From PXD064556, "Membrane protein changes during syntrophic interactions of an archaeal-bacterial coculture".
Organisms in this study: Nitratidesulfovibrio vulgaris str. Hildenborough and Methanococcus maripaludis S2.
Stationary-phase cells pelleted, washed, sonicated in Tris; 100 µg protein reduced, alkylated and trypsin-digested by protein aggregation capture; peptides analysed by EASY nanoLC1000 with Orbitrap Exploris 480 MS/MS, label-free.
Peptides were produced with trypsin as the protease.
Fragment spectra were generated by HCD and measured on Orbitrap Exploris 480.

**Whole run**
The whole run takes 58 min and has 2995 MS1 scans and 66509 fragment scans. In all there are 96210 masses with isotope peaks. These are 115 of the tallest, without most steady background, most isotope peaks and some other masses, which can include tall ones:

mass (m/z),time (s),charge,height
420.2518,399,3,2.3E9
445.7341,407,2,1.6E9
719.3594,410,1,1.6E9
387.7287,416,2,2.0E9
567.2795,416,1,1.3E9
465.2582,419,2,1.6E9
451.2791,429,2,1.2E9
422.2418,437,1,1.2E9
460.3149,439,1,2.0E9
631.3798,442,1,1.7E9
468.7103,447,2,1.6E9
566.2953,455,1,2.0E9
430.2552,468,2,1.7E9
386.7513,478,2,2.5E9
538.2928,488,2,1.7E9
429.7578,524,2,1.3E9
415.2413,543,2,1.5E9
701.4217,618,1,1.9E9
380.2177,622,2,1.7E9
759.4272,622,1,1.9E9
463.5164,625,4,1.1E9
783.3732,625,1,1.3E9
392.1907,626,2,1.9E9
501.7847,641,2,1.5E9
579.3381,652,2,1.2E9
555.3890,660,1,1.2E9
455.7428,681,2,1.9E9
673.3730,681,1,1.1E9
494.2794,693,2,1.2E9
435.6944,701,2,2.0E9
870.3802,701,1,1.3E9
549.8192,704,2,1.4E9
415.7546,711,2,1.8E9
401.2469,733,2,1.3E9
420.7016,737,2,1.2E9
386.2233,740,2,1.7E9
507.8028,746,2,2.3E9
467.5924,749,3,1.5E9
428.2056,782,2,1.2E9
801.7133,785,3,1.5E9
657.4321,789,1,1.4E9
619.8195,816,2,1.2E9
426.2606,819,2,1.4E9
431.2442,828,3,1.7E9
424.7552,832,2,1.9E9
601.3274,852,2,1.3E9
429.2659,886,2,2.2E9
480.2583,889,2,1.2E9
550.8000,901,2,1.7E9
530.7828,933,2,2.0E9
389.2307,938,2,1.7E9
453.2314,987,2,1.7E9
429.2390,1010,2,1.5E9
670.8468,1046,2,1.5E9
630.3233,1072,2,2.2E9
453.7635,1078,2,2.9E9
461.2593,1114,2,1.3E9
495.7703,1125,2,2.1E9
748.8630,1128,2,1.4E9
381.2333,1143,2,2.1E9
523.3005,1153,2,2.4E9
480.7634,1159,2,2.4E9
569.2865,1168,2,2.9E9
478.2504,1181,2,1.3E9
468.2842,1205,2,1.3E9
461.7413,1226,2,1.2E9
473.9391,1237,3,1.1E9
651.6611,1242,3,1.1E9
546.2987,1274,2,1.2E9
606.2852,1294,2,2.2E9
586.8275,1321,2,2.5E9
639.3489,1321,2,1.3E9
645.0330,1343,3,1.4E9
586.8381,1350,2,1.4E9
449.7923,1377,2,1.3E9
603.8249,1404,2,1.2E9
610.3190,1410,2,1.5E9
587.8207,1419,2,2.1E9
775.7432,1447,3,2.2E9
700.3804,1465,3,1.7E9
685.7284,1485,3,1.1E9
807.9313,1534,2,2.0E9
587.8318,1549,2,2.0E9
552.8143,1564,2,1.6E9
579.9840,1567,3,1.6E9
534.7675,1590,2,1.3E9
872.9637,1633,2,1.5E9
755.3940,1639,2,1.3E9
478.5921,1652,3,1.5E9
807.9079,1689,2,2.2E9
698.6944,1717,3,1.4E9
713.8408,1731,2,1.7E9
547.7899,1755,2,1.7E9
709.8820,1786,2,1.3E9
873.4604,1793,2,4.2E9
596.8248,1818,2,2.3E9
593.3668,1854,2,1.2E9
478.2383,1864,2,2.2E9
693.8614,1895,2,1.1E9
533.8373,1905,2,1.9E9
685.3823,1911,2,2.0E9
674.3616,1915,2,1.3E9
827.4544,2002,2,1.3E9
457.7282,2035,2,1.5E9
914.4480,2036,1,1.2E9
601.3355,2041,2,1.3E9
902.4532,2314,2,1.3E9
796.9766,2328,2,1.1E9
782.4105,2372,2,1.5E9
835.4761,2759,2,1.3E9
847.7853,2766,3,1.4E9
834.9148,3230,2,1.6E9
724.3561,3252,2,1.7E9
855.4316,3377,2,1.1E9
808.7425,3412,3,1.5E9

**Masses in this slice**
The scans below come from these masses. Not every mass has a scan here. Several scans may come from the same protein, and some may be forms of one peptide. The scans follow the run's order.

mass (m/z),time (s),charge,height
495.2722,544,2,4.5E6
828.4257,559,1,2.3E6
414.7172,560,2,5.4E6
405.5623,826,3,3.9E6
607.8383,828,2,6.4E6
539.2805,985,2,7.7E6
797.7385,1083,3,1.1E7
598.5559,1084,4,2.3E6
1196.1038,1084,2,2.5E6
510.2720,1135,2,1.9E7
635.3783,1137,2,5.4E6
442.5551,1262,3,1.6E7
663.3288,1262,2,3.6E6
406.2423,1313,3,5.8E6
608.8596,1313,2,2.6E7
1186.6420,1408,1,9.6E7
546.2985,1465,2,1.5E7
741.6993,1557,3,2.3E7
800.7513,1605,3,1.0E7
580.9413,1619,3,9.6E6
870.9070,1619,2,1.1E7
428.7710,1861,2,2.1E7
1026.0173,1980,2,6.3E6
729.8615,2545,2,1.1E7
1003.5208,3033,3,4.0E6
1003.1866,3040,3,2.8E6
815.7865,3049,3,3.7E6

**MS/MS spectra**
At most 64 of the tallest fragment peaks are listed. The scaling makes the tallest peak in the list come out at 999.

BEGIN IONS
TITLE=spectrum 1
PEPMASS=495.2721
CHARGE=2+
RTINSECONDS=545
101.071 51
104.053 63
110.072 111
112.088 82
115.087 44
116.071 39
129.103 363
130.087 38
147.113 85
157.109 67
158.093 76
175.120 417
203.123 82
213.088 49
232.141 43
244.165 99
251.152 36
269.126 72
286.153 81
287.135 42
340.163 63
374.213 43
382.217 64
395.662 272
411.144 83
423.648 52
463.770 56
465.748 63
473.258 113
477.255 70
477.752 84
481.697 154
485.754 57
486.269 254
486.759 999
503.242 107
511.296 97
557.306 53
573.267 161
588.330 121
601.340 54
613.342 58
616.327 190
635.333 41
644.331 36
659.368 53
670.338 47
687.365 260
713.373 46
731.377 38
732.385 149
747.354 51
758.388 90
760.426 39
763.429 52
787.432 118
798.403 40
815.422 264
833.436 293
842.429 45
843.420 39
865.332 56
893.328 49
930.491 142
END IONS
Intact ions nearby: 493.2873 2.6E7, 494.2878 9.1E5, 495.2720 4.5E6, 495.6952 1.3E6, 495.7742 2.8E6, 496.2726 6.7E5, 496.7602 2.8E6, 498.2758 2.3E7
Assigned peaks: {"y1": 175.120, "y3": 374.213, "y5": 601.340, "y6": 732.385, "y7": 833.436, "b4": 503.242, "b5": 616.327, "b6": 687.365, "b7": 815.422, "y1-H2O": 157.109, "y1-NH3": 158.093, "y2-NH3": 286.153, "b6-NH3": 670.338, "b7-NH3": 798.403, "a5": 588.330, "a6": 659.368, "a7": 787.432, "parent-H2O^2": 486.269, "parent-NH3^2": 486.759, "Imm-Q": 101.071, "Imm-M": 104.053, "Imm-R-NH3": 112.088}
Best candidate: RTMNIAQR
ID confidence: confident, 99%
Lower-ranked matches: none close
Protein: DNA topoisomerase 1 (topA, Q725N5, Nitratidesulfovibrio vulgaris)

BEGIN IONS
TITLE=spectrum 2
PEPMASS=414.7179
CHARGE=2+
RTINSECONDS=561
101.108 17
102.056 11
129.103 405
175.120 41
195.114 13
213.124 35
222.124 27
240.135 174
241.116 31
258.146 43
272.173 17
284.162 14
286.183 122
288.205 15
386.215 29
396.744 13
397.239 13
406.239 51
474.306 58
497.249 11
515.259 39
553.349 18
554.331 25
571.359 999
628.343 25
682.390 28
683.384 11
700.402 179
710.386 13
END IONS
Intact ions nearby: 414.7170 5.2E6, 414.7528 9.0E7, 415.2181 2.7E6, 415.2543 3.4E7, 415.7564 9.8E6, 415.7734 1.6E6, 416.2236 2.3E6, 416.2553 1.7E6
Assigned peaks: {"y1": 175.120, "y2": 272.173, "y3": 386.215, "y4": 515.259, "y5": 628.343, "y4-H2O": 497.249, "a1": 102.056}
Best candidate: EALENPR
ID confidence: probable, 90%
Lower-ranked matches: none close
Protein: DNA topoisomerase 1 (topA, Q725N5, Nitratidesulfovibrio vulgaris)

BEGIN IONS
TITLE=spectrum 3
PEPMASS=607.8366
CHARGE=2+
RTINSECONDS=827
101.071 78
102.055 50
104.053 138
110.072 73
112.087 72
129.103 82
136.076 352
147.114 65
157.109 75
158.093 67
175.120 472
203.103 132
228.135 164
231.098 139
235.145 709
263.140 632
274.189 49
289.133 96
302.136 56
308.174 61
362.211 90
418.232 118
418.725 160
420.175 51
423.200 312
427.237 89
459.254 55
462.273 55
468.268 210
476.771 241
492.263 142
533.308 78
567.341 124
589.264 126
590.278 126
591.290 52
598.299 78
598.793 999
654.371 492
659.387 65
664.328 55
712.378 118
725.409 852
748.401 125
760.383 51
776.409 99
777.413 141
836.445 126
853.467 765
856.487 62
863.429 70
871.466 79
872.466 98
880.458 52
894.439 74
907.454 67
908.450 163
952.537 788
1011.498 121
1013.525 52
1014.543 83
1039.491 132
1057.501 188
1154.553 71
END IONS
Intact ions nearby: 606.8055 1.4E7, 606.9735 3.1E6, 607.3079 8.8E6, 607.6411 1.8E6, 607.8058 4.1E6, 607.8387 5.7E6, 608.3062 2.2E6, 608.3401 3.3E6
Assigned peaks: {"y1": 175.120, "y2": 274.189, "y4": 468.268, "y5": 567.341, "y6": 654.371, "y7": 725.409, "y8": 853.467, "y8^2": 427.237, "y9": 952.537, "y9^2": 476.771, "b2": 263.140, "b3": 362.211, "y1-H2O": 157.109, "y1-NH3": 158.093, "y8-NH3": 836.445, "y8-H2O^2": 418.232, "y8-NH3^2": 418.725, "a2": 235.145, "int. VQ": 228.135, "Imm-Q": 101.071, "Imm-H": 110.072, "Imm-R-NH3": 112.087, "Imm-Y": 136.076}
Best candidate: YVVQASVGHVR
ID confidence: confident, 99%
Lower-ranked matches: none close
Protein: DNA topoisomerase 1 (topA, Q725N5, Nitratidesulfovibrio vulgaris)

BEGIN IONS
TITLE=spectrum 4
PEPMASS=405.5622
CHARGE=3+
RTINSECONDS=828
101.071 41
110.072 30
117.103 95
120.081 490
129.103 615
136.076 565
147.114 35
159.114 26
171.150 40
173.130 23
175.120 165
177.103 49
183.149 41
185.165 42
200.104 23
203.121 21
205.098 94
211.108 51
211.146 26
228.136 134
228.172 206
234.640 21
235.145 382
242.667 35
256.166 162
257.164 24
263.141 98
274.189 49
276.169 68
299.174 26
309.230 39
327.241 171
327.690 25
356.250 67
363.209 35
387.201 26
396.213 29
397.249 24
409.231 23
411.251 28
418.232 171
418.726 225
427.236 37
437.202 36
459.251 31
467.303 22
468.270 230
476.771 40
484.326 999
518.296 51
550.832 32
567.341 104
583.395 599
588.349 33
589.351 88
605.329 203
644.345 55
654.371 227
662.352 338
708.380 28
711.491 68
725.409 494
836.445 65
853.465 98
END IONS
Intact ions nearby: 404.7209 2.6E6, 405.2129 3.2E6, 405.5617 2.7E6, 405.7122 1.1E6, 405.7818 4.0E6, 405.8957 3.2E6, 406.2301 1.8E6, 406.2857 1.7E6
The same neutral mass as scan 3, at another charge and at about the same time. The peaks in common include that scan's y2, y4, y5, y6, y7, y8, y8^2 and y9^2.
Assigned peaks: {"y1": 175.120, "y2": 274.189, "y3": 411.251, "y4": 468.270, "y4^2": 234.640, "y5": 567.341, "y6": 654.371, "y6^2": 327.690, "y7": 725.409, "y7^2": 363.209, "y8": 853.465, "y8^2": 427.236, "y9^2": 476.771, "b2": 263.141, "y2-NH3": 257.164, "y7-NH3": 708.380, "y8-NH3": 836.445, "y8-H2O^2": 418.232, "y8-NH3^2": 418.726, "a2": 235.145, "int. VQA": 299.174, "Imm-Q": 101.071, "Imm-H": 110.072, "Imm-Y": 136.076}
Best candidate: YVVQASVGHVR
ID confidence: confident, 99%
Lower-ranked matches: none close
Protein: DNA topoisomerase 1 (topA, Q725N5, Nitratidesulfovibrio vulgaris)
Probably mixed in: VKVPIVR, 2+, precursor 405.78. Ions: b2 228.172, b3 327.241, y4 484.326, y5 583.395, y6 711.491

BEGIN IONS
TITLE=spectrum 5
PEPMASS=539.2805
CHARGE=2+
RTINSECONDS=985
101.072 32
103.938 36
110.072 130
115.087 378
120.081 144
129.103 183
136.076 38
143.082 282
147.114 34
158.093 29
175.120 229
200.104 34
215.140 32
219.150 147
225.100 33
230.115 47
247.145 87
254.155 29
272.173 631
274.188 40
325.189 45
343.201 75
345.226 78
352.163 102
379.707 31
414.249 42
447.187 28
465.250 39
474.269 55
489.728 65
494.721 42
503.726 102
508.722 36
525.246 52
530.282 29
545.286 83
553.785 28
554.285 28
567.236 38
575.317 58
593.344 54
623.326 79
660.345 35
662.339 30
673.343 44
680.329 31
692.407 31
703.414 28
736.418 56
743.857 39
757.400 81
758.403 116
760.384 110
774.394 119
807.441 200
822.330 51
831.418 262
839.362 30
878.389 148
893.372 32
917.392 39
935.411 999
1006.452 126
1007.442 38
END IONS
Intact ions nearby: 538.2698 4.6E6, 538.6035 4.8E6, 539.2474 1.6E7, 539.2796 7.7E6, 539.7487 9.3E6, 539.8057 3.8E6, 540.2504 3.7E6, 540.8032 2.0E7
Assigned peaks: {"y1": 175.120, "y4": 414.249, "y5": 545.286, "y6": 673.343, "y7": 760.384, "y8": 831.418, "b2": 247.145, "y1-NH3": 158.093, "a2": 219.150, "parent-H2O^2": 530.282, "Imm-Q": 101.072, "Imm-F": 120.081}
Best candidate: FVASQMAPAR
ID confidence: confident, 99%
Lower-ranked matches: none close
Protein: DNA topoisomerase 1 (topA, Q725N5, Nitratidesulfovibrio vulgaris)
Probably mixed in: GATLIHVDPR, 2+, precursor 539.81. Ions: b3 230.115, y2 272.173, b4 343.201, b6 593.344, y5 623.326, b7 692.407, y6 736.418, b8 807.441

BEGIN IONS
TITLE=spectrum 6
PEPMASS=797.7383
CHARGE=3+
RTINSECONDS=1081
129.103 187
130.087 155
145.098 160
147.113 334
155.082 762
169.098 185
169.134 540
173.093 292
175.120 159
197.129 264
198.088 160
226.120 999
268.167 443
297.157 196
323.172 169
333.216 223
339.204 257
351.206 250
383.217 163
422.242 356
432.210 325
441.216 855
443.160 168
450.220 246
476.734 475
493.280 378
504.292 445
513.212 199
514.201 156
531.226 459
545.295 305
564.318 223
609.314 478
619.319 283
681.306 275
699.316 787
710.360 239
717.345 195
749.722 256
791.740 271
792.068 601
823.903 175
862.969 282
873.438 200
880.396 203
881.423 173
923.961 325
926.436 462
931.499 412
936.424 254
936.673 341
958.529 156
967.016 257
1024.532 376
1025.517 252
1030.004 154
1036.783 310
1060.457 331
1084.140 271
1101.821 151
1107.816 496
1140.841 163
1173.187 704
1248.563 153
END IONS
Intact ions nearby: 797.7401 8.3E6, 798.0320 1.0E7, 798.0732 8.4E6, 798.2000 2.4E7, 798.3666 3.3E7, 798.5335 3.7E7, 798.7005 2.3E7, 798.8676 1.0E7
Assigned peaks: {"y1": 147.113, "y3": 333.216, "y5": 545.295, "y9": 958.529, "y16^2": 862.969, "y17^2": 931.499, "y18^2": 967.016, "y19^2": 1024.532, "y21^3": 749.722, "b14^2": 717.345, "b16^2": 823.903, "b17^2": 873.438, "b18^2": 923.961, "b20^2": 1030.004, "y1-H2O": 129.103, "y1-NH3": 130.087, "b3-H2O": 198.088, "parent-H2O^3": 791.740, "parent-NH3^3": 792.068}
Best candidate: GSAQDAHEAVRPVDVNVTPDSVK
ID confidence: probable, 90%
Lower-ranked matches: none close
Protein: DNA topoisomerase 1 (topA, Q725N5, Nitratidesulfovibrio vulgaris)

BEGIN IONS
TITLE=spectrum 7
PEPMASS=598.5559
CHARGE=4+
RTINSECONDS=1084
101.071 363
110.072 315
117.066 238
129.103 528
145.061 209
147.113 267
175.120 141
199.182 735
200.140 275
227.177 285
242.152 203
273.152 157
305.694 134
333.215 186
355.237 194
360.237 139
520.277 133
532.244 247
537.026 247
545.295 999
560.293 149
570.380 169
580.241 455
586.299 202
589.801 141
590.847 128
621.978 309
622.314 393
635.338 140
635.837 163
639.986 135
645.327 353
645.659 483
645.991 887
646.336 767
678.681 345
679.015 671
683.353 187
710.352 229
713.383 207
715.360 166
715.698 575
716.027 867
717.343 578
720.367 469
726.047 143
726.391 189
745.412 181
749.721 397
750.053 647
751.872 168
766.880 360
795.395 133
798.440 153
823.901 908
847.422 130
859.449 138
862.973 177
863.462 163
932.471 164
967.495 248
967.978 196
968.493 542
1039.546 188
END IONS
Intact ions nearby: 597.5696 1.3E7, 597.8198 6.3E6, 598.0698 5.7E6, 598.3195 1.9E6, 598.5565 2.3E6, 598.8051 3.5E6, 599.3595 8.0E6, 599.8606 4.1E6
The same neutral mass as scan 6, in a different charge state and at about the same time. Recurring here: that scan's b14^2, b16^2, y1, y3, y5, y16^2 and y21^3.
Assigned peaks: {"y1": 147.113, "y3": 333.215, "y5": 545.295, "y5^2": 273.152, "y6": 646.336, "y7": 745.412, "y8": 859.449, "y12^2": 635.338, "y13^2": 713.383, "y15^2": 798.440, "y16^2": 862.973, "y19^3": 683.353, "y20^3": 726.047, "y21^3": 749.721, "b2": 145.061, "b14^2": 717.343, "b15^2": 766.880, "b16^2": 823.901, "y1-H2O": 129.103, "a2": 117.066, "Imm-Q": 101.071, "Imm-H": 110.072, "y12^2+i": 635.837, "y21^3+i": 750.053}
Best candidate: GSAQDAHEAVRPVDVNVTPDSVK
ID confidence: confident, 99%
Lower-ranked matches: none close
Protein: DNA topoisomerase 1 (topA, Q725N5, Nitratidesulfovibrio vulgaris)

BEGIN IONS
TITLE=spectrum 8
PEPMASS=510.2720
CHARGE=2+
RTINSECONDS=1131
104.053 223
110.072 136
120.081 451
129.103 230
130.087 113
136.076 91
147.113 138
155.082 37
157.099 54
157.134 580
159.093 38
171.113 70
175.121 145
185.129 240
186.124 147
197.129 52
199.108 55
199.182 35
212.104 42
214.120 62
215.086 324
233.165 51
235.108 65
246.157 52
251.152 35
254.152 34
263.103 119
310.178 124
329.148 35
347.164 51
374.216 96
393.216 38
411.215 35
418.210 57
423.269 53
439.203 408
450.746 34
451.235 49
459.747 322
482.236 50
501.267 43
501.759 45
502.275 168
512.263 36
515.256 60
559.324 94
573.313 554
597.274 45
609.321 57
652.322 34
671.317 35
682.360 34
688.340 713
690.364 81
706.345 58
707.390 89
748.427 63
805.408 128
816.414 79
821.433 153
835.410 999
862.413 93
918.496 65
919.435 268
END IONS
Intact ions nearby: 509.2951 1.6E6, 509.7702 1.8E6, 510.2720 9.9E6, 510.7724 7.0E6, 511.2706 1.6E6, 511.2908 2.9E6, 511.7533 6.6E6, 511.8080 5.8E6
Assigned peaks: {"y1": 175.121, "y2": 246.157, "y3": 374.216, "y4": 502.275, "y5": 573.313, "y6": 688.340, "y7": 835.410, "y7^2": 418.210, "b2": 185.129, "y6-NH3": 671.317, "a2": 157.134, "parent-H2O^2": 501.267, "parent-NH3^2": 501.759, "int. FD-CO": 235.108, "int. FD": 263.103, "Imm-F": 120.081}
Best candidate: ALFDAQQAR
ID confidence: confident, 99%
Lower-ranked matches: none close
Protein: DNA topoisomerase 1 (topA, Q725N5, Nitratidesulfovibrio vulgaris)

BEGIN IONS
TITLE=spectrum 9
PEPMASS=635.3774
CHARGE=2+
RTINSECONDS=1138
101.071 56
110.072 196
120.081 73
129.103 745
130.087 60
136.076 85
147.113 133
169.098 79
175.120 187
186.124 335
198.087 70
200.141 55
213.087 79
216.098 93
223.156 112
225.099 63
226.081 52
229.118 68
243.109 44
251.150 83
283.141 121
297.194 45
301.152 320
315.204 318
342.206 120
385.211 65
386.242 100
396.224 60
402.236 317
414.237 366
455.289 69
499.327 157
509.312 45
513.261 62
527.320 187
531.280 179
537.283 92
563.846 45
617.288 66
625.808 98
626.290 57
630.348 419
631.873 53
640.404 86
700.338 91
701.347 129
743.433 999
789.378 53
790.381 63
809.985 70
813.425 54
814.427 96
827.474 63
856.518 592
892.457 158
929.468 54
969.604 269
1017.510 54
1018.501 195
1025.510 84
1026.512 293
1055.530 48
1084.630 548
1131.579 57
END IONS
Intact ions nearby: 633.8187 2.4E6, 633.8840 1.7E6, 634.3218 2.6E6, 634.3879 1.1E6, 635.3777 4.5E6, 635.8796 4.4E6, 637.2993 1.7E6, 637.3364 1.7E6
Assigned peaks: {"y1": 147.113, "y3": 315.204, "y4": 402.236, "y5": 531.280, "y6": 630.348, "y7": 743.433, "y8": 856.518, "y9": 969.604, "y10": 1084.630, "b2": 186.124, "b3": 301.152, "b4": 414.237, "b5": 527.320, "b6": 640.404, "y1-H2O": 129.103, "y1-NH3": 130.087, "y2-H2O": 200.141, "y3-H2O": 297.194, "y4-NH3": 385.211, "b2-NH3": 169.098, "b3-H2O": 283.141, "b4-H2O": 396.224, "b5-H2O": 509.312, "a4": 386.242, "a5": 499.327, "int. DL": 229.118, "int. DLI": 342.206, "int. DLII": 455.289}
Best candidate: GKDLIIVESPAK
ID confidence: confident, 99%
Lower-ranked matches: none close
Protein: DNA topoisomerase 1 (topA, Q725N5, Nitratidesulfovibrio vulgaris)

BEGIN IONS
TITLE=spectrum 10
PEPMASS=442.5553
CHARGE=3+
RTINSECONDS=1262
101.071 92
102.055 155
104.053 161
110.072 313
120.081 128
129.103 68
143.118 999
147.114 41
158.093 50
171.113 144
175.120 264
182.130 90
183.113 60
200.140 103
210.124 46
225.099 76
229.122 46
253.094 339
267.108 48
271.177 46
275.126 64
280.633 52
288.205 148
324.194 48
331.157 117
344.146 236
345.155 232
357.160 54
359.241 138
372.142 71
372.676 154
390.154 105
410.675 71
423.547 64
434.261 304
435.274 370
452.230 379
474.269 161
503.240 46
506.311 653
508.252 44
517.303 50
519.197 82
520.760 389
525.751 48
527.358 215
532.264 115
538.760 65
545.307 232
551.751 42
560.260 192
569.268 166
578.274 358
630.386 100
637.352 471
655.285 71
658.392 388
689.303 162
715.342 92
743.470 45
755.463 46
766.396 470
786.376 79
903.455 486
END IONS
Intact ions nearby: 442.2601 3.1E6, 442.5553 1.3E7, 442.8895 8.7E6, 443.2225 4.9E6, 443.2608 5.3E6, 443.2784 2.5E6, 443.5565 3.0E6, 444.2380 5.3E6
Assigned peaks: {"y1": 175.120, "y2": 288.205, "y3": 435.274, "y4": 506.311, "y5": 637.352, "y6": 766.396, "y7": 903.455, "y7^2": 452.230, "y8^2": 520.760, "y9^2": 578.274, "y10^3": 423.547, "b2": 171.113, "b5": 560.260, "b5^2": 280.633, "b6": 689.303, "b6^2": 345.155, "b7^2": 410.675, "y1-NH3": 158.093, "y2-NH3": 271.177, "y9-H2O^2": 569.268, "a2": 143.118, "a5": 532.264, "int. DH-CO": 225.099, "int. DH": 253.094, "int. HE": 267.108, "int. HH": 275.126, "int. DHH": 390.154, "int. LDHH": 503.240, "int. DHHE": 519.197, "Imm-E": 102.055, "Imm-M": 104.053, "Imm-H": 110.072, "Imm-F": 120.081}
Best candidate: GLDHHEMAFLR
ID confidence: confident, 99%
Lower-ranked matches: none close
Protein: Response regulator (DVU_1181, Q72CV2, Nitratidesulfovibrio vulgaris)
Probably mixed in: QVLADLAR, 2+, precursor 443.26. Ions: y3 359.241, y4 474.269, y5 545.307, y6 658.392

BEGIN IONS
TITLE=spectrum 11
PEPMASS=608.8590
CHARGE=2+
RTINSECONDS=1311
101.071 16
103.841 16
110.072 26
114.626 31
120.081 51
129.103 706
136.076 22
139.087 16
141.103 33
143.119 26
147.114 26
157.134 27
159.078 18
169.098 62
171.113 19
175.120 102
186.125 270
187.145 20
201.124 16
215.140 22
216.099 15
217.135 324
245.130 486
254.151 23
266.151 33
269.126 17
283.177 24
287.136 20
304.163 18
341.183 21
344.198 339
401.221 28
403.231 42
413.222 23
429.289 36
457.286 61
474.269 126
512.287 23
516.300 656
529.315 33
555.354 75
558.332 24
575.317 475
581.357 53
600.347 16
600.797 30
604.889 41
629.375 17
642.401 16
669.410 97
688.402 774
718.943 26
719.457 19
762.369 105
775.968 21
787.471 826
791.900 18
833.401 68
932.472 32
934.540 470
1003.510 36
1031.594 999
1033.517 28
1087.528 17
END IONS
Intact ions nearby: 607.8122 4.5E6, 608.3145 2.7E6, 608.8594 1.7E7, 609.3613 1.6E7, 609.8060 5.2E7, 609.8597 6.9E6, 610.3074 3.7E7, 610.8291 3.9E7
Assigned peaks: {"y1": 175.120, "y2": 304.163, "y3": 403.231, "y4": 474.269, "y5": 575.317, "y6": 688.402, "y7": 787.471, "y8": 934.540, "y9": 1031.594, "y9^2": 516.300, "b2": 186.125, "b3": 283.177, "b5": 529.315, "b6": 642.401, "b9^2": 457.286, "y2-NH3": 287.136, "b2-NH3": 169.098, "b3-NH3": 266.151, "b4-NH3": 413.222, "b5-NH3": 512.287, "parent-NH3^2": 600.347, "int. AV-CO": 143.119, "int. AV": 171.113, "int. IT-CO": 187.145, "int. IT": 215.140, "int. PF-CO": 217.135, "int. PF": 245.130, "int. PFV": 344.198, "int. PFVIT": 558.332, "Imm-F": 120.081}
Best candidate: GKPFVITAVER
ID confidence: confident, 99%
Lower-ranked matches: none close
Protein: DNA topoisomerase 1 (topA, Q725N5, Nitratidesulfovibrio vulgaris)
Probably mixed in: QSAVAPEMMVR, 2+, precursor 609.81. Ions: b2 216.099, y6 762.369, y7 833.401, y8 932.472, y9 1003.510

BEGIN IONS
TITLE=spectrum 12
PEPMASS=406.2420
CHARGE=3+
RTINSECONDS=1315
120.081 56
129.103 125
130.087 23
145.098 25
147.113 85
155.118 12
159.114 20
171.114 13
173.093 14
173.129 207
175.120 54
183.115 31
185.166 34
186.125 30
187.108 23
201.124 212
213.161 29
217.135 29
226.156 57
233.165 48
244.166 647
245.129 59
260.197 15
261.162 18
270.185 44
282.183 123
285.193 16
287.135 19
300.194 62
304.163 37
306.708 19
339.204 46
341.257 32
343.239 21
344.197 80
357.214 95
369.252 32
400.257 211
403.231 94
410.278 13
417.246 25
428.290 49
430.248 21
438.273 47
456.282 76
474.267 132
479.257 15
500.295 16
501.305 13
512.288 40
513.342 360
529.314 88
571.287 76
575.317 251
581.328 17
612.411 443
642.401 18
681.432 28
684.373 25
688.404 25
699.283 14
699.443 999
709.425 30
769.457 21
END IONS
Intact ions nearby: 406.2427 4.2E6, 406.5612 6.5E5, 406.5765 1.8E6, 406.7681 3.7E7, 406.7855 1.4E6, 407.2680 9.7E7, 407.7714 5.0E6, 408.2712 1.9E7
Same neutral mass as scan 11, in a different charge state and at about the same time. Recurring here: scan 11's b5, b6, y1, y2, y3, y4, y5 and y6.
Assigned peaks: {"y1": 175.120, "y2": 304.163, "y3": 403.231, "y4": 474.267, "y5": 575.317, "y6": 688.404, "b2": 186.125, "b4": 430.248, "b5": 529.314, "b6": 642.401, "y2-NH3": 287.135, "y7-H2O": 769.457, "b5-NH3": 512.288, "Imm-F": 120.081}
Best candidate: GKPFVITAVER
ID confidence: confident, 99%
Lower-ranked matches: none close
Protein: DNA topoisomerase 1 (topA, Q725N5, Nitratidesulfovibrio vulgaris)
Probably mixed in: ISVIGVPK, 2+, precursor 406.77. Ions: y1 147.113, b2 201.124, y2 244.166, b3 300.194, y4 400.257, y5 513.342, y6 612.411, y7 699.443

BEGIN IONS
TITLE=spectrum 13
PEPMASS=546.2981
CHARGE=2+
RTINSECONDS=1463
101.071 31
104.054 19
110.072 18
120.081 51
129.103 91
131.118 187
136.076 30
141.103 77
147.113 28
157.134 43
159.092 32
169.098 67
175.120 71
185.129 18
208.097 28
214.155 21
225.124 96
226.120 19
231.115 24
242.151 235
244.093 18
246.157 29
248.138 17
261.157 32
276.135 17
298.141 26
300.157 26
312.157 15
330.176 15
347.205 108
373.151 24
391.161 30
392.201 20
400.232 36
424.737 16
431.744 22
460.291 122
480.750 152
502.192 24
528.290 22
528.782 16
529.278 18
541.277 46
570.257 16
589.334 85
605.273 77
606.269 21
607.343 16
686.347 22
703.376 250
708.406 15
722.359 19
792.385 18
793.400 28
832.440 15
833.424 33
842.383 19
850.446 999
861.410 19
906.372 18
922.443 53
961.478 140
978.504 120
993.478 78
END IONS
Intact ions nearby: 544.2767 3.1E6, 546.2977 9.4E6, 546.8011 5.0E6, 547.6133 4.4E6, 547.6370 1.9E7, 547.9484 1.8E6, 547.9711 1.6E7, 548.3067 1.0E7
Assigned peaks: {"y1": 175.120, "y2": 246.157, "y3": 347.205, "y4": 460.291, "y5": 589.334, "y6": 703.376, "y7": 850.446, "y8": 978.504, "b2": 242.151, "y3-NH3": 330.176, "y6-NH3": 686.347, "y7-H2O": 832.440, "y7-NH3": 833.424, "y8-NH3": 961.478, "y8-H2O^2": 480.750, "b2-NH3": 225.124, "a2": 214.155, "int. NE": 244.093, "int. QF-CO": 248.138, "int. QF": 276.135, "int. FNE-H2O": 373.151, "int. FNE": 391.161, "Imm-Q": 101.071, "Imm-F": 120.081}
Best candidate: IQFNEITAR
ID confidence: confident, 99%
Lower-ranked matches: none close
Protein: DNA topoisomerase 1 (topA, Q725N5, Nitratidesulfovibrio vulgaris)

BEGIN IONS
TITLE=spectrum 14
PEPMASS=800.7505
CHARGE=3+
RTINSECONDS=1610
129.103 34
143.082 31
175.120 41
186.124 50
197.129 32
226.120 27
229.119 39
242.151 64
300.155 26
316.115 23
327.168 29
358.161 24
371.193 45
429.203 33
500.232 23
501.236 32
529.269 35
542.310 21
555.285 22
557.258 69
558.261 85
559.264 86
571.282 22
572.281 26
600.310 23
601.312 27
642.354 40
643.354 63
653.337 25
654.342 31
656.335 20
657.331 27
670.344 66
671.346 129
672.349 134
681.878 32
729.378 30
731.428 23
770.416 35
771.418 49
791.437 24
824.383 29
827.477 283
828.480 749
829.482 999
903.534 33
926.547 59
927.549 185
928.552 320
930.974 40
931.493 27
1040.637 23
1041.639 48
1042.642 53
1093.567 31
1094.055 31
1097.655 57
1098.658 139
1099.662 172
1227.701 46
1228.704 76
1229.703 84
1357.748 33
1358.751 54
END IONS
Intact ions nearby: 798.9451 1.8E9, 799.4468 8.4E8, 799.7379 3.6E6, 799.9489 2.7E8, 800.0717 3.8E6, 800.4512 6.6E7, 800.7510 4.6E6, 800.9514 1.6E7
Assigned peaks: {"y8": 903.534, "y12^2": 681.878, "y21^2": 1093.567, "y21^3": 729.378, "y1-H2O": 129.103, "a2": 186.124}
Best candidate: NVPGATPTSPDPQYAPFKAELAK via the M+1 peak
ID confidence: possible, 45%
Lower-ranked matches: none close
Protein: DNA topoisomerase 1 (topA, Q725N5, Nitratidesulfovibrio vulgaris), if the peptide is right

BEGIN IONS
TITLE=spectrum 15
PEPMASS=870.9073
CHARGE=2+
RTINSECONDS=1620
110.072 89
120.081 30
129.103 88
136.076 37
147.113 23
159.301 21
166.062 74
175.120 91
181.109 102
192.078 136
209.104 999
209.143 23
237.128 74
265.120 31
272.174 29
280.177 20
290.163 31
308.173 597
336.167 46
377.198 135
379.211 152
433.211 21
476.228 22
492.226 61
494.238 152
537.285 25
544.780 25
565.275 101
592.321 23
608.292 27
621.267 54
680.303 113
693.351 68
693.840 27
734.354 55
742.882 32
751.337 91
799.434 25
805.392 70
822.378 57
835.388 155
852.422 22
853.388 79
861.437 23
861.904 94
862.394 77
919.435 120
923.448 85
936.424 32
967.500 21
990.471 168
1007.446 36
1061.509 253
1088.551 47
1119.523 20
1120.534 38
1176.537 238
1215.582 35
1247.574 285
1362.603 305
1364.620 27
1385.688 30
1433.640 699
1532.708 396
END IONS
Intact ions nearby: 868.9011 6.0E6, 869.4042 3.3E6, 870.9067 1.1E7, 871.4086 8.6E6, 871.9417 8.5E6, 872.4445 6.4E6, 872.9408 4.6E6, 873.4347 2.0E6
Assigned peaks: {"y1": 175.120, "y3": 377.198, "y4": 492.226, "y5": 621.267, "y6": 734.354, "y7": 805.392, "y8": 919.435, "y9": 990.471, "y10": 1061.509, "y11": 1176.537, "y12": 1247.574, "y13": 1362.603, "y14": 1433.640, "y15": 1532.708, "y16^2": 835.388, "b2": 209.104, "b3": 308.173, "b4": 379.211, "b5": 494.238, "b6": 565.275, "b7": 680.303, "b8": 751.337, "b9": 822.378, "b10": 936.424, "b12": 1120.534, "b14": 1364.620, "b3-H2O": 290.163, "b5-H2O": 476.228, "a2": 181.109, "a3": 280.177, "parent-H2O^2": 861.904, "parent-NH3^2": 862.394, "Imm-H": 110.072}
Best candidate: AHVADADAANALEDAMR
ID confidence: confident, 99%
Lower-ranked matches: none close
Protein: DNA topoisomerase 1 (topA, Q725N5, Nitratidesulfovibrio vulgaris)

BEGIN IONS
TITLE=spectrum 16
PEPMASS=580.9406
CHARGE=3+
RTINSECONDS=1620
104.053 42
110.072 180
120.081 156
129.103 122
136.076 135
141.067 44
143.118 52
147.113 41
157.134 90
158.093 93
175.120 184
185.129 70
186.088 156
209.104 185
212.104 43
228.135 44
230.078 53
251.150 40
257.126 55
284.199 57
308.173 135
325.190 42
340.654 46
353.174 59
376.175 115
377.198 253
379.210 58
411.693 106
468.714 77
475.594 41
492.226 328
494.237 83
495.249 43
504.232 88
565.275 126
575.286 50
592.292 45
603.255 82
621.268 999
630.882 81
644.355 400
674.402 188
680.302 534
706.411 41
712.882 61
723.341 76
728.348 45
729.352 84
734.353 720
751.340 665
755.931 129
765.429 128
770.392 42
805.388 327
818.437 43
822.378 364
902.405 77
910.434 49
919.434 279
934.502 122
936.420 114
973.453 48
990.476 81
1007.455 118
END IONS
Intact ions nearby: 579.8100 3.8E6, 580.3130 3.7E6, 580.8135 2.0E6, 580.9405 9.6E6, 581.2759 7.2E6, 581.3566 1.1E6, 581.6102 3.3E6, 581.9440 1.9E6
The same neutral mass as scan 15, in a different charge state and at about the same time. Recurring here: that scan's y1, y3, y4, y5, y6, y7, y8 and y9.
Assigned peaks: {"y1": 175.120, "y3": 377.198, "y4": 492.226, "y5": 621.268, "y6": 734.353, "y7": 805.388, "y8": 919.434, "y9": 990.476, "b2": 209.104, "b3": 308.173, "b4": 379.210, "b5": 494.237, "b6": 565.275, "b7": 680.302, "b7^2": 340.654, "b8": 751.340, "b8^2": 376.175, "b9": 822.378, "b9^2": 411.693, "b10": 936.420, "b10^2": 468.714, "b11": 1007.455, "b11^2": 504.232, "y1-NH3": 158.093, "y5-H2O": 603.255, "y8-NH3": 902.405, "y9-NH3": 973.453, "a8": 723.341, "int. AL-CO": 157.134, "int. AL": 185.129, "int. AN": 186.088, "int. AAN": 257.126, "Imm-M": 104.053, "Imm-H": 110.072}
Best candidate: AHVADADAANALEDAMR
ID confidence: confident, 99%
Lower-ranked matches: none close
Protein: DNA topoisomerase 1 (topA, Q725N5, Nitratidesulfovibrio vulgaris)

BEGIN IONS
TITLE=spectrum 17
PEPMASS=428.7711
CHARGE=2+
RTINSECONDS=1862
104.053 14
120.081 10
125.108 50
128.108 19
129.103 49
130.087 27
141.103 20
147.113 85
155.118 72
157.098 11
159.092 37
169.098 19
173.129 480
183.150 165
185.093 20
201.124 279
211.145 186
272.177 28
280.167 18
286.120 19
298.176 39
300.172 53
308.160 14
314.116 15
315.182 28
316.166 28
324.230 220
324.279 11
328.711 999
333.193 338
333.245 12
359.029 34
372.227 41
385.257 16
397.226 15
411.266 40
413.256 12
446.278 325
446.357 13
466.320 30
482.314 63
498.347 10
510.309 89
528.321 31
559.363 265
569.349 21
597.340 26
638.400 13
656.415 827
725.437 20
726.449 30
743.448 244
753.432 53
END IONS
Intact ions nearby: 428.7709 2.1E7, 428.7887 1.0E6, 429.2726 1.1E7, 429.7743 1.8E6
Assigned peaks: {"y1": 147.113, "y2": 333.193, "y3": 446.278, "y4": 559.363, "y5": 656.415, "y5^2": 328.711, "y6": 743.448, "y6^2": 372.227, "b2": 201.124, "b3": 298.176, "b4": 411.266, "y1-H2O": 129.103, "y1-NH3": 130.087, "y2-H2O": 315.182, "y2-NH3": 316.166, "y6-H2O": 725.437, "b3-H2O": 280.167, "a2": 173.129, "int. SP-CO": 157.098, "int. PL-CO": 183.150, "int. SP": 185.093, "int. PL": 211.145, "int. LW-CO": 272.177, "int. LW": 300.172, "int. PLL": 324.230, "int. LLW": 413.256, "int. PLLW": 510.309, "Imm-W": 159.092}
Best candidate: LSPLLWK
ID confidence: confident, 99%
Lower-ranked matches: none close
Protein: DNA topoisomerase 1 (topA, Q725N5, Nitratidesulfovibrio vulgaris)

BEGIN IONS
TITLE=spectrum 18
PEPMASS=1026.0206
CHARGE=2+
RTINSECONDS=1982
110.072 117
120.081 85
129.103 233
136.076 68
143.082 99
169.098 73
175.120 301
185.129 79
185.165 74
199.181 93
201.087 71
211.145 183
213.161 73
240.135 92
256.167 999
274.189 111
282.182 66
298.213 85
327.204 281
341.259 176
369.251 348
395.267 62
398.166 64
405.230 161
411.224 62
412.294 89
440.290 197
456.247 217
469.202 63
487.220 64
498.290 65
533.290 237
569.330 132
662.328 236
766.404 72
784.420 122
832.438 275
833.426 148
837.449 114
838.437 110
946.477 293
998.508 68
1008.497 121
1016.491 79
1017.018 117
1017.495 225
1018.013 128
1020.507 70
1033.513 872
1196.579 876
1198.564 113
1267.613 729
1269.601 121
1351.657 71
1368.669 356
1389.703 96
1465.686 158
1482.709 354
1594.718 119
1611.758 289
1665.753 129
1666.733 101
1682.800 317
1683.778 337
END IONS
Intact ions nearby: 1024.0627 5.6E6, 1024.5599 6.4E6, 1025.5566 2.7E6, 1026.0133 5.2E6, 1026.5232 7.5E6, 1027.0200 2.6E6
Assigned peaks: {"y1": 175.120, "y2": 274.189, "y3": 405.230, "y4": 533.290, "y5": 662.328, "y7": 832.438, "y8": 946.477, "y9": 1033.513, "y10": 1196.579, "y11": 1267.613, "y12": 1368.669, "y13": 1482.709, "y14": 1611.758, "y15": 1682.800, "b2": 143.082, "b3": 256.167, "b4": 369.251, "b5": 440.290, "b6": 569.330, "b8": 784.420, "b14": 1389.703, "y9-NH3": 1016.491, "y13-NH3": 1465.686, "y14-NH3": 1594.718, "y15-NH3": 1665.753, "b8-H2O": 766.404, "b9-H2O": 837.449, "b9-NH3": 838.437, "a5": 412.294, "parent-H2O^2": 1017.018, "parent-NH3^2": 1017.495, "int. AL": 185.129, "int. AE": 201.087, "int. ALI": 298.213, "Imm-Y": 136.076}
Best candidate: AALIAENTAYSNGLEQMVR
ID confidence: confident, 99%
Lower-ranked matches: none close
Protein: Response regulator (DVU_1181, Q72CV2, Nitratidesulfovibrio vulgaris)

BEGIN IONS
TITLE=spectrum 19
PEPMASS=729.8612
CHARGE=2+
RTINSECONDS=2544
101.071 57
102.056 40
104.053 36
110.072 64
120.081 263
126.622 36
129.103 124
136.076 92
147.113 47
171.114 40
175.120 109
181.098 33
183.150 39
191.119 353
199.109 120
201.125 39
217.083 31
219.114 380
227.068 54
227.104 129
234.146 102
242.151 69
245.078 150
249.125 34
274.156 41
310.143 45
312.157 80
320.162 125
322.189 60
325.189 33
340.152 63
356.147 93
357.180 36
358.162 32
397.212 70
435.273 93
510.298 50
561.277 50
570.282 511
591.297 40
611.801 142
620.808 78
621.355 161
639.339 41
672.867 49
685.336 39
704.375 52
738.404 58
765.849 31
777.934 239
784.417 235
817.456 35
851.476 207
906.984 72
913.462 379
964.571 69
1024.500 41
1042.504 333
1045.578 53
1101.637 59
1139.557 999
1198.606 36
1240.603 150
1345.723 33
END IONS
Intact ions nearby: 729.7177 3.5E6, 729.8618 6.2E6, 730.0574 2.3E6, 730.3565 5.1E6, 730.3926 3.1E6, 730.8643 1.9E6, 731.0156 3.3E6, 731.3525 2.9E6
Assigned peaks: {"y1": 175.120, "y2": 322.189, "y3": 435.273, "y4": 621.355, "y5": 784.417, "y6": 913.462, "y7": 1042.504, "y8": 1139.557, "y8^2": 570.282, "y9": 1240.603, "y9^2": 620.808, "b2": 219.114, "b3": 320.162, "y7-H2O": 1024.500, "y8-H2O^2": 561.277, "y9-H2O^2": 611.801, "y10-H2O^2": 685.336, "a2": 191.119, "int. TP-CO": 171.114, "int. TP-H2O": 181.098, "int. TP": 199.109, "int. PE": 227.104, "int. FT": 249.125, "int. PEE": 356.147, "Imm-E": 102.056, "Imm-F": 120.081, "Imm-Y": 136.076}
Best candidate: AFTPEEYWLFR
ID confidence: confident, 99%
Lower-ranked matches: none close
Protein: DNA topoisomerase 1 (topA, Q725N5, Nitratidesulfovibrio vulgaris)
Probably mixed in: EDIQFPINEHLIVELYSK, 3+, precursor 729.72. Ions: y1 147.113, y2 234.146, b2 245.078, b3 358.162, y3 397.212, y4 510.298, y5 639.339, y6 738.404, y8 964.571, y9 1101.637

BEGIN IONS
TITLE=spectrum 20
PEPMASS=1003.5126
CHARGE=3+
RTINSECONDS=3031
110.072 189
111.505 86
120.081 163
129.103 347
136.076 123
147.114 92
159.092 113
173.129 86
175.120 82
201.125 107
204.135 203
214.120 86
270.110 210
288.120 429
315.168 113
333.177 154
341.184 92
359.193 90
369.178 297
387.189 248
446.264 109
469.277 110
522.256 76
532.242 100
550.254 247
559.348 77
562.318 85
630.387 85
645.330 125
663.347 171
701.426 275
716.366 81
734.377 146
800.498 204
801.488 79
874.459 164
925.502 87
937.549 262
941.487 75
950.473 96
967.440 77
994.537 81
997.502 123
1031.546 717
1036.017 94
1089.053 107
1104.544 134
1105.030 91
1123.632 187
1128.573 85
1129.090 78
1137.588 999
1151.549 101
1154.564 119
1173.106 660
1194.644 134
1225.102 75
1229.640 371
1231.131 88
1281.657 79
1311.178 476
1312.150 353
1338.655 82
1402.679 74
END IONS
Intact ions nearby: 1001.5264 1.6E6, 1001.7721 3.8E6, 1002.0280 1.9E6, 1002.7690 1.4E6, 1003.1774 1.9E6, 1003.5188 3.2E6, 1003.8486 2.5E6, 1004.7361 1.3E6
Assigned peaks: {"y1": 147.114, "y2": 204.135, "y3": 333.177, "y4": 446.264, "y5": 559.348, "y6": 630.387, "y7": 701.426, "y8": 800.498, "y9": 937.549, "y9^2": 469.277, "y10": 1123.632, "y10^2": 562.318, "y17^2": 925.502, "y19^2": 1031.546, "y20^2": 1089.053, "y21^2": 1137.588, "y22^2": 1173.106, "y23^2": 1229.640, "y24^2": 1311.178, "b3": 288.120, "b4": 387.189, "b5": 550.254, "b6": 663.347, "b7": 734.377, "b20^2": 1104.544, "b23^2": 1225.102, "b24^2": 1281.657, "y1-H2O": 129.103, "y3-H2O": 315.168, "y21-H2O^2": 1128.573, "b3-H2O": 270.110, "b4-H2O": 369.178, "b5-H2O": 532.242, "b6-H2O": 645.330, "b7-H2O": 716.366, "a4": 359.193, "a5": 522.256, "parent-NH3^3": 997.502, "int. TV-CO": 173.129, "int. TV": 201.125, "Imm-H": 110.072, "Imm-Y": 136.076, "Imm-W": 159.092}
Best candidate: ADTVYLAPDPDREGEAIAWHVAALIEGK via the M+1 peak
ID confidence: confident, 99%
Lower-ranked matches: none close
Protein: DNA topoisomerase 1 (topA, Q725N5, Nitratidesulfovibrio vulgaris)

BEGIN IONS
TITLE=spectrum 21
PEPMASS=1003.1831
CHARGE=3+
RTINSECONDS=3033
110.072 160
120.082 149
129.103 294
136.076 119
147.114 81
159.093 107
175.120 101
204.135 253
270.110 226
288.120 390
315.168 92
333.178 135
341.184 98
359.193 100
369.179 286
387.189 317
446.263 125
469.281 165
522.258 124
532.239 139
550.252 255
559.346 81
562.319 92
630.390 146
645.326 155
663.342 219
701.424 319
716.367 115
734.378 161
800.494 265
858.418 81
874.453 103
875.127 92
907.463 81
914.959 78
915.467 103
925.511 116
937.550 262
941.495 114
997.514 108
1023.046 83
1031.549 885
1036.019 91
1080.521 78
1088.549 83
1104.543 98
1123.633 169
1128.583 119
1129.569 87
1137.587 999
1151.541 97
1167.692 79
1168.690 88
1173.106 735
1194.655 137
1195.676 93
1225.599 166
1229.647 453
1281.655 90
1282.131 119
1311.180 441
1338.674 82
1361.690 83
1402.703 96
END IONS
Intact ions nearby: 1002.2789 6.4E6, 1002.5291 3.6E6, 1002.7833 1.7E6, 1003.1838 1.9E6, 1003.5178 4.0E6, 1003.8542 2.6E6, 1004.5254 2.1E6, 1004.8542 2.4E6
Assigned peaks: {"y1": 147.114, "y2": 204.135, "y3": 333.178, "y4": 446.263, "y5": 559.346, "y6": 630.390, "y7": 701.424, "y8": 800.494, "y9": 937.550, "y9^2": 469.281, "y10": 1123.633, "y10^2": 562.319, "y11": 1194.655, "y17^2": 925.511, "y19^2": 1031.549, "y21^2": 1137.587, "y22^2": 1173.106, "y23^2": 1229.647, "y24^2": 1311.180, "b3": 288.120, "b4": 387.189, "b5": 550.252, "b6": 663.342, "b7": 734.378, "b20^2": 1104.543, "b24^2": 1281.655, "b26^2": 1402.703, "y1-H2O": 129.103, "y3-H2O": 315.168, "y19-NH3^2": 1023.046, "y21-H2O^2": 1128.583, "b3-H2O": 270.110, "b4-H2O": 369.179, "b5-H2O": 532.239, "b6-H2O": 645.326, "b7-H2O": 716.367, "a4": 359.193, "a5": 522.258, "parent-NH3^3": 997.514, "Imm-H": 110.072, "Imm-Y": 136.076, "Imm-W": 159.093}
Best candidate: ADTVYLAPDPDREGEAIAWHVAALIEGK
ID confidence: confident, 99%
Lower-ranked matches: none close
Protein: DNA topoisomerase 1 (topA, Q725N5, Nitratidesulfovibrio vulgaris)

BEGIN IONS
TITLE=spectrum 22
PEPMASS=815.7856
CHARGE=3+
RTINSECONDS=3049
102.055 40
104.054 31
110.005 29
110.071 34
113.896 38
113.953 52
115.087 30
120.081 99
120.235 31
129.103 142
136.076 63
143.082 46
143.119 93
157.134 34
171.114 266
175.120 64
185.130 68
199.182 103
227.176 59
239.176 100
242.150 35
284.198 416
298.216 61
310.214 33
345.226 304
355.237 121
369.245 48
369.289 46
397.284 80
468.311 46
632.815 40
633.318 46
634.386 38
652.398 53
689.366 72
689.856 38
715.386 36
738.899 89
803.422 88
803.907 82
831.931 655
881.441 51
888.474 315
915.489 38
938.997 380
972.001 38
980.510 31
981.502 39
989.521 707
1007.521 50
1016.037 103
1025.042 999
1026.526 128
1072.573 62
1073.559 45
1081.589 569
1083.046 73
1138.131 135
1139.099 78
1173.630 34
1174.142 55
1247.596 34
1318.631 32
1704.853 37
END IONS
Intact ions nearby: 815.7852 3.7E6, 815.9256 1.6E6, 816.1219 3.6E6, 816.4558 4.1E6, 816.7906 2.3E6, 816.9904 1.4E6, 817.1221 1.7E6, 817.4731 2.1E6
Assigned peaks: {"y1": 175.120, "y3": 345.226, "y11^2": 632.815, "y12^2": 689.366, "y13^2": 738.899, "y14^2": 803.422, "y15^2": 831.931, "y16^2": 888.474, "y17^2": 938.997, "y18^2": 989.521, "y19^2": 1025.042, "y20^2": 1081.589, "y21^2": 1138.131, "y22^2": 1173.630, "b2": 171.114, "b3": 284.198, "b4": 397.284, "y9-H2O": 1026.526, "y11-NH3": 1247.596, "y18-H2O^2": 980.510, "y19-H2O^2": 1016.037, "y20-H2O^2": 1072.573, "b7-H2O": 652.398, "a2": 143.119, "a4": 369.289, "int. AI-CO": 157.134, "int. AI": 185.130, "int. II-CO": 199.182, "int. II": 227.176, "int. AII": 298.216, "Imm-E": 102.055, "Imm-Y": 136.076, "y11^2+i": 633.318}
Best candidate: VAIIATTIGEVLGYEGERLDGLR
ID confidence: confident, 99%
Lower-ranked matches: none close
Protein: Response regulator (DVU_1181, Q72CV2, Nitratidesulfovibrio vulgaris)

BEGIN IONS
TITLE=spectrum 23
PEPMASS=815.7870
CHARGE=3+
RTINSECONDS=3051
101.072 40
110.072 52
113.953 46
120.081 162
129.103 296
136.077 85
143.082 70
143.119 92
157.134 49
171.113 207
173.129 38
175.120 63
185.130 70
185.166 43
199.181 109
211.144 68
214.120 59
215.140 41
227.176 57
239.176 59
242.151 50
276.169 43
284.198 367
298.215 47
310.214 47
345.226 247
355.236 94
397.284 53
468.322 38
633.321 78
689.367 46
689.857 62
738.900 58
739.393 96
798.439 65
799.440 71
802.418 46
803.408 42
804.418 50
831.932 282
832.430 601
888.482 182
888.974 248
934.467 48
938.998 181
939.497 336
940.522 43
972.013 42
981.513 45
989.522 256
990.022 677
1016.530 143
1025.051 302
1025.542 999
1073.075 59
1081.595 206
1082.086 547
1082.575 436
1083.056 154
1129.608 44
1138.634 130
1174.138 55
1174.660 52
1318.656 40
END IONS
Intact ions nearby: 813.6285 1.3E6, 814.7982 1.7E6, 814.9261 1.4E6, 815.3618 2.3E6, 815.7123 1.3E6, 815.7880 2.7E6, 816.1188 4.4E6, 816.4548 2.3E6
Same precursor as scan 22 and at about the same time. Recurring here: scan 22's y12^2, y13^2, y15^2, y16^2, y17^2, y18^2, y19^2 and y20^2.
Assigned peaks: {"y1": 175.120, "y3": 345.226, "y12^2": 689.367, "y13^2": 738.900, "y15^2": 831.932, "y16^2": 888.482, "y17^2": 938.998, "y18^2": 989.522, "y19^2": 1025.051, "y20^2": 1081.595, "b2": 171.113, "b3": 284.198, "b4": 397.284, "b5": 468.322, "y19-NH3^2": 1016.530, "y20-NH3^2": 1073.075, "y21-NH3^2": 1129.608, "a2": 143.119, "int. AII": 298.215, "Imm-Y": 136.077, "y17^2+i": 939.497}
Best candidate: VAIIATTIGEVLGYEGERLDGLR
ID confidence: confident, 99%
Lower-ranked matches: none close
Protein: Response regulator (DVU_1181, Q72CV2, Nitratidesulfovibrio vulgaris)

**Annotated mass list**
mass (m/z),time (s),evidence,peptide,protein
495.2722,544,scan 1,RTMNIAQR,topA
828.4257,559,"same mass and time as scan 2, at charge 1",EALENPR,topA
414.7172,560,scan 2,EALENPR,topA
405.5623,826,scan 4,YVVQASVGHVR,topA
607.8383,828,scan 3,YVVQASVGHVR,topA
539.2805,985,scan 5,FVASQMAPAR,topA
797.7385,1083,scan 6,GSAQDAHEAVRPVDVNVTPDSVK,topA
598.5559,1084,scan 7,GSAQDAHEAVRPVDVNVTPDSVK,topA
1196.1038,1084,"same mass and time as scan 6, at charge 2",GSAQDAHEAVRPVDVNVTPDSVK,topA
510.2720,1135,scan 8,ALFDAQQAR,topA
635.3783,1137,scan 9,GKDLIIVESPAK,topA
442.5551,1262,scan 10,GLDHHEMAFLR,Response regulator (Q72CV2)
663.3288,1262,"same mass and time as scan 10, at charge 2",GLDHHEMAFLR,Response regulator (Q72CV2)
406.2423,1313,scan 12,GKPFVITAVER,topA
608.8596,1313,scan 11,GKPFVITAVER,topA
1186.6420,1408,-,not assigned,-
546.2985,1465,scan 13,IQFNEITAR,topA
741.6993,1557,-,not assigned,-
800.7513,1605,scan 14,NVPGATPTSPDPQYAPFKAELAK via the M+1 peak (only a guess),"topA, if the peptide is right"
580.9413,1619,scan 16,AHVADADAANALEDAMR,topA
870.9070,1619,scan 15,AHVADADAANALEDAMR,topA
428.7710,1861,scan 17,LSPLLWK,topA
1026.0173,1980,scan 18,AALIAENTAYSNGLEQMVR,Response regulator (Q72CV2)
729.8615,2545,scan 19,AFTPEEYWLFR,topA
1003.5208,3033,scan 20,ADTVYLAPDPDREGEAIAWHVAALIEGK via the M+1 peak,topA
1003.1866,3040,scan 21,ADTVYLAPDPDREGEAIAWHVAALIEGK,topA
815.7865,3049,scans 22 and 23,VAIIATTIGEVLGYEGERLDGLR,Response regulator (Q72CV2)

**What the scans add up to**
- Scans 1, 2, 3, 4, 5, 6, 7, 8, 9, 11, 12, 13, 15, 16, 17, 19, 20 and 21: 13 peptides of DNA topoisomerase 1 (topA, Q725N5, Nitratidesulfovibrio vulgaris). These scans cover residues 2-13, 25-35, 74-101, 108-116, 120-126, 131-139, 150-156, 184-194, 228-255, 285-292, 350-372 and 390-399 of its 760 residues. Scan 14 may belong here too.
- Scans 10, 18, 22 and 23: 3 peptides of Response regulator (DVU_1181, Q72CV2, Nitratidesulfovibrio vulgaris). These scans cover residues 127-145, 187-209 and 232-242 of its 356 residues.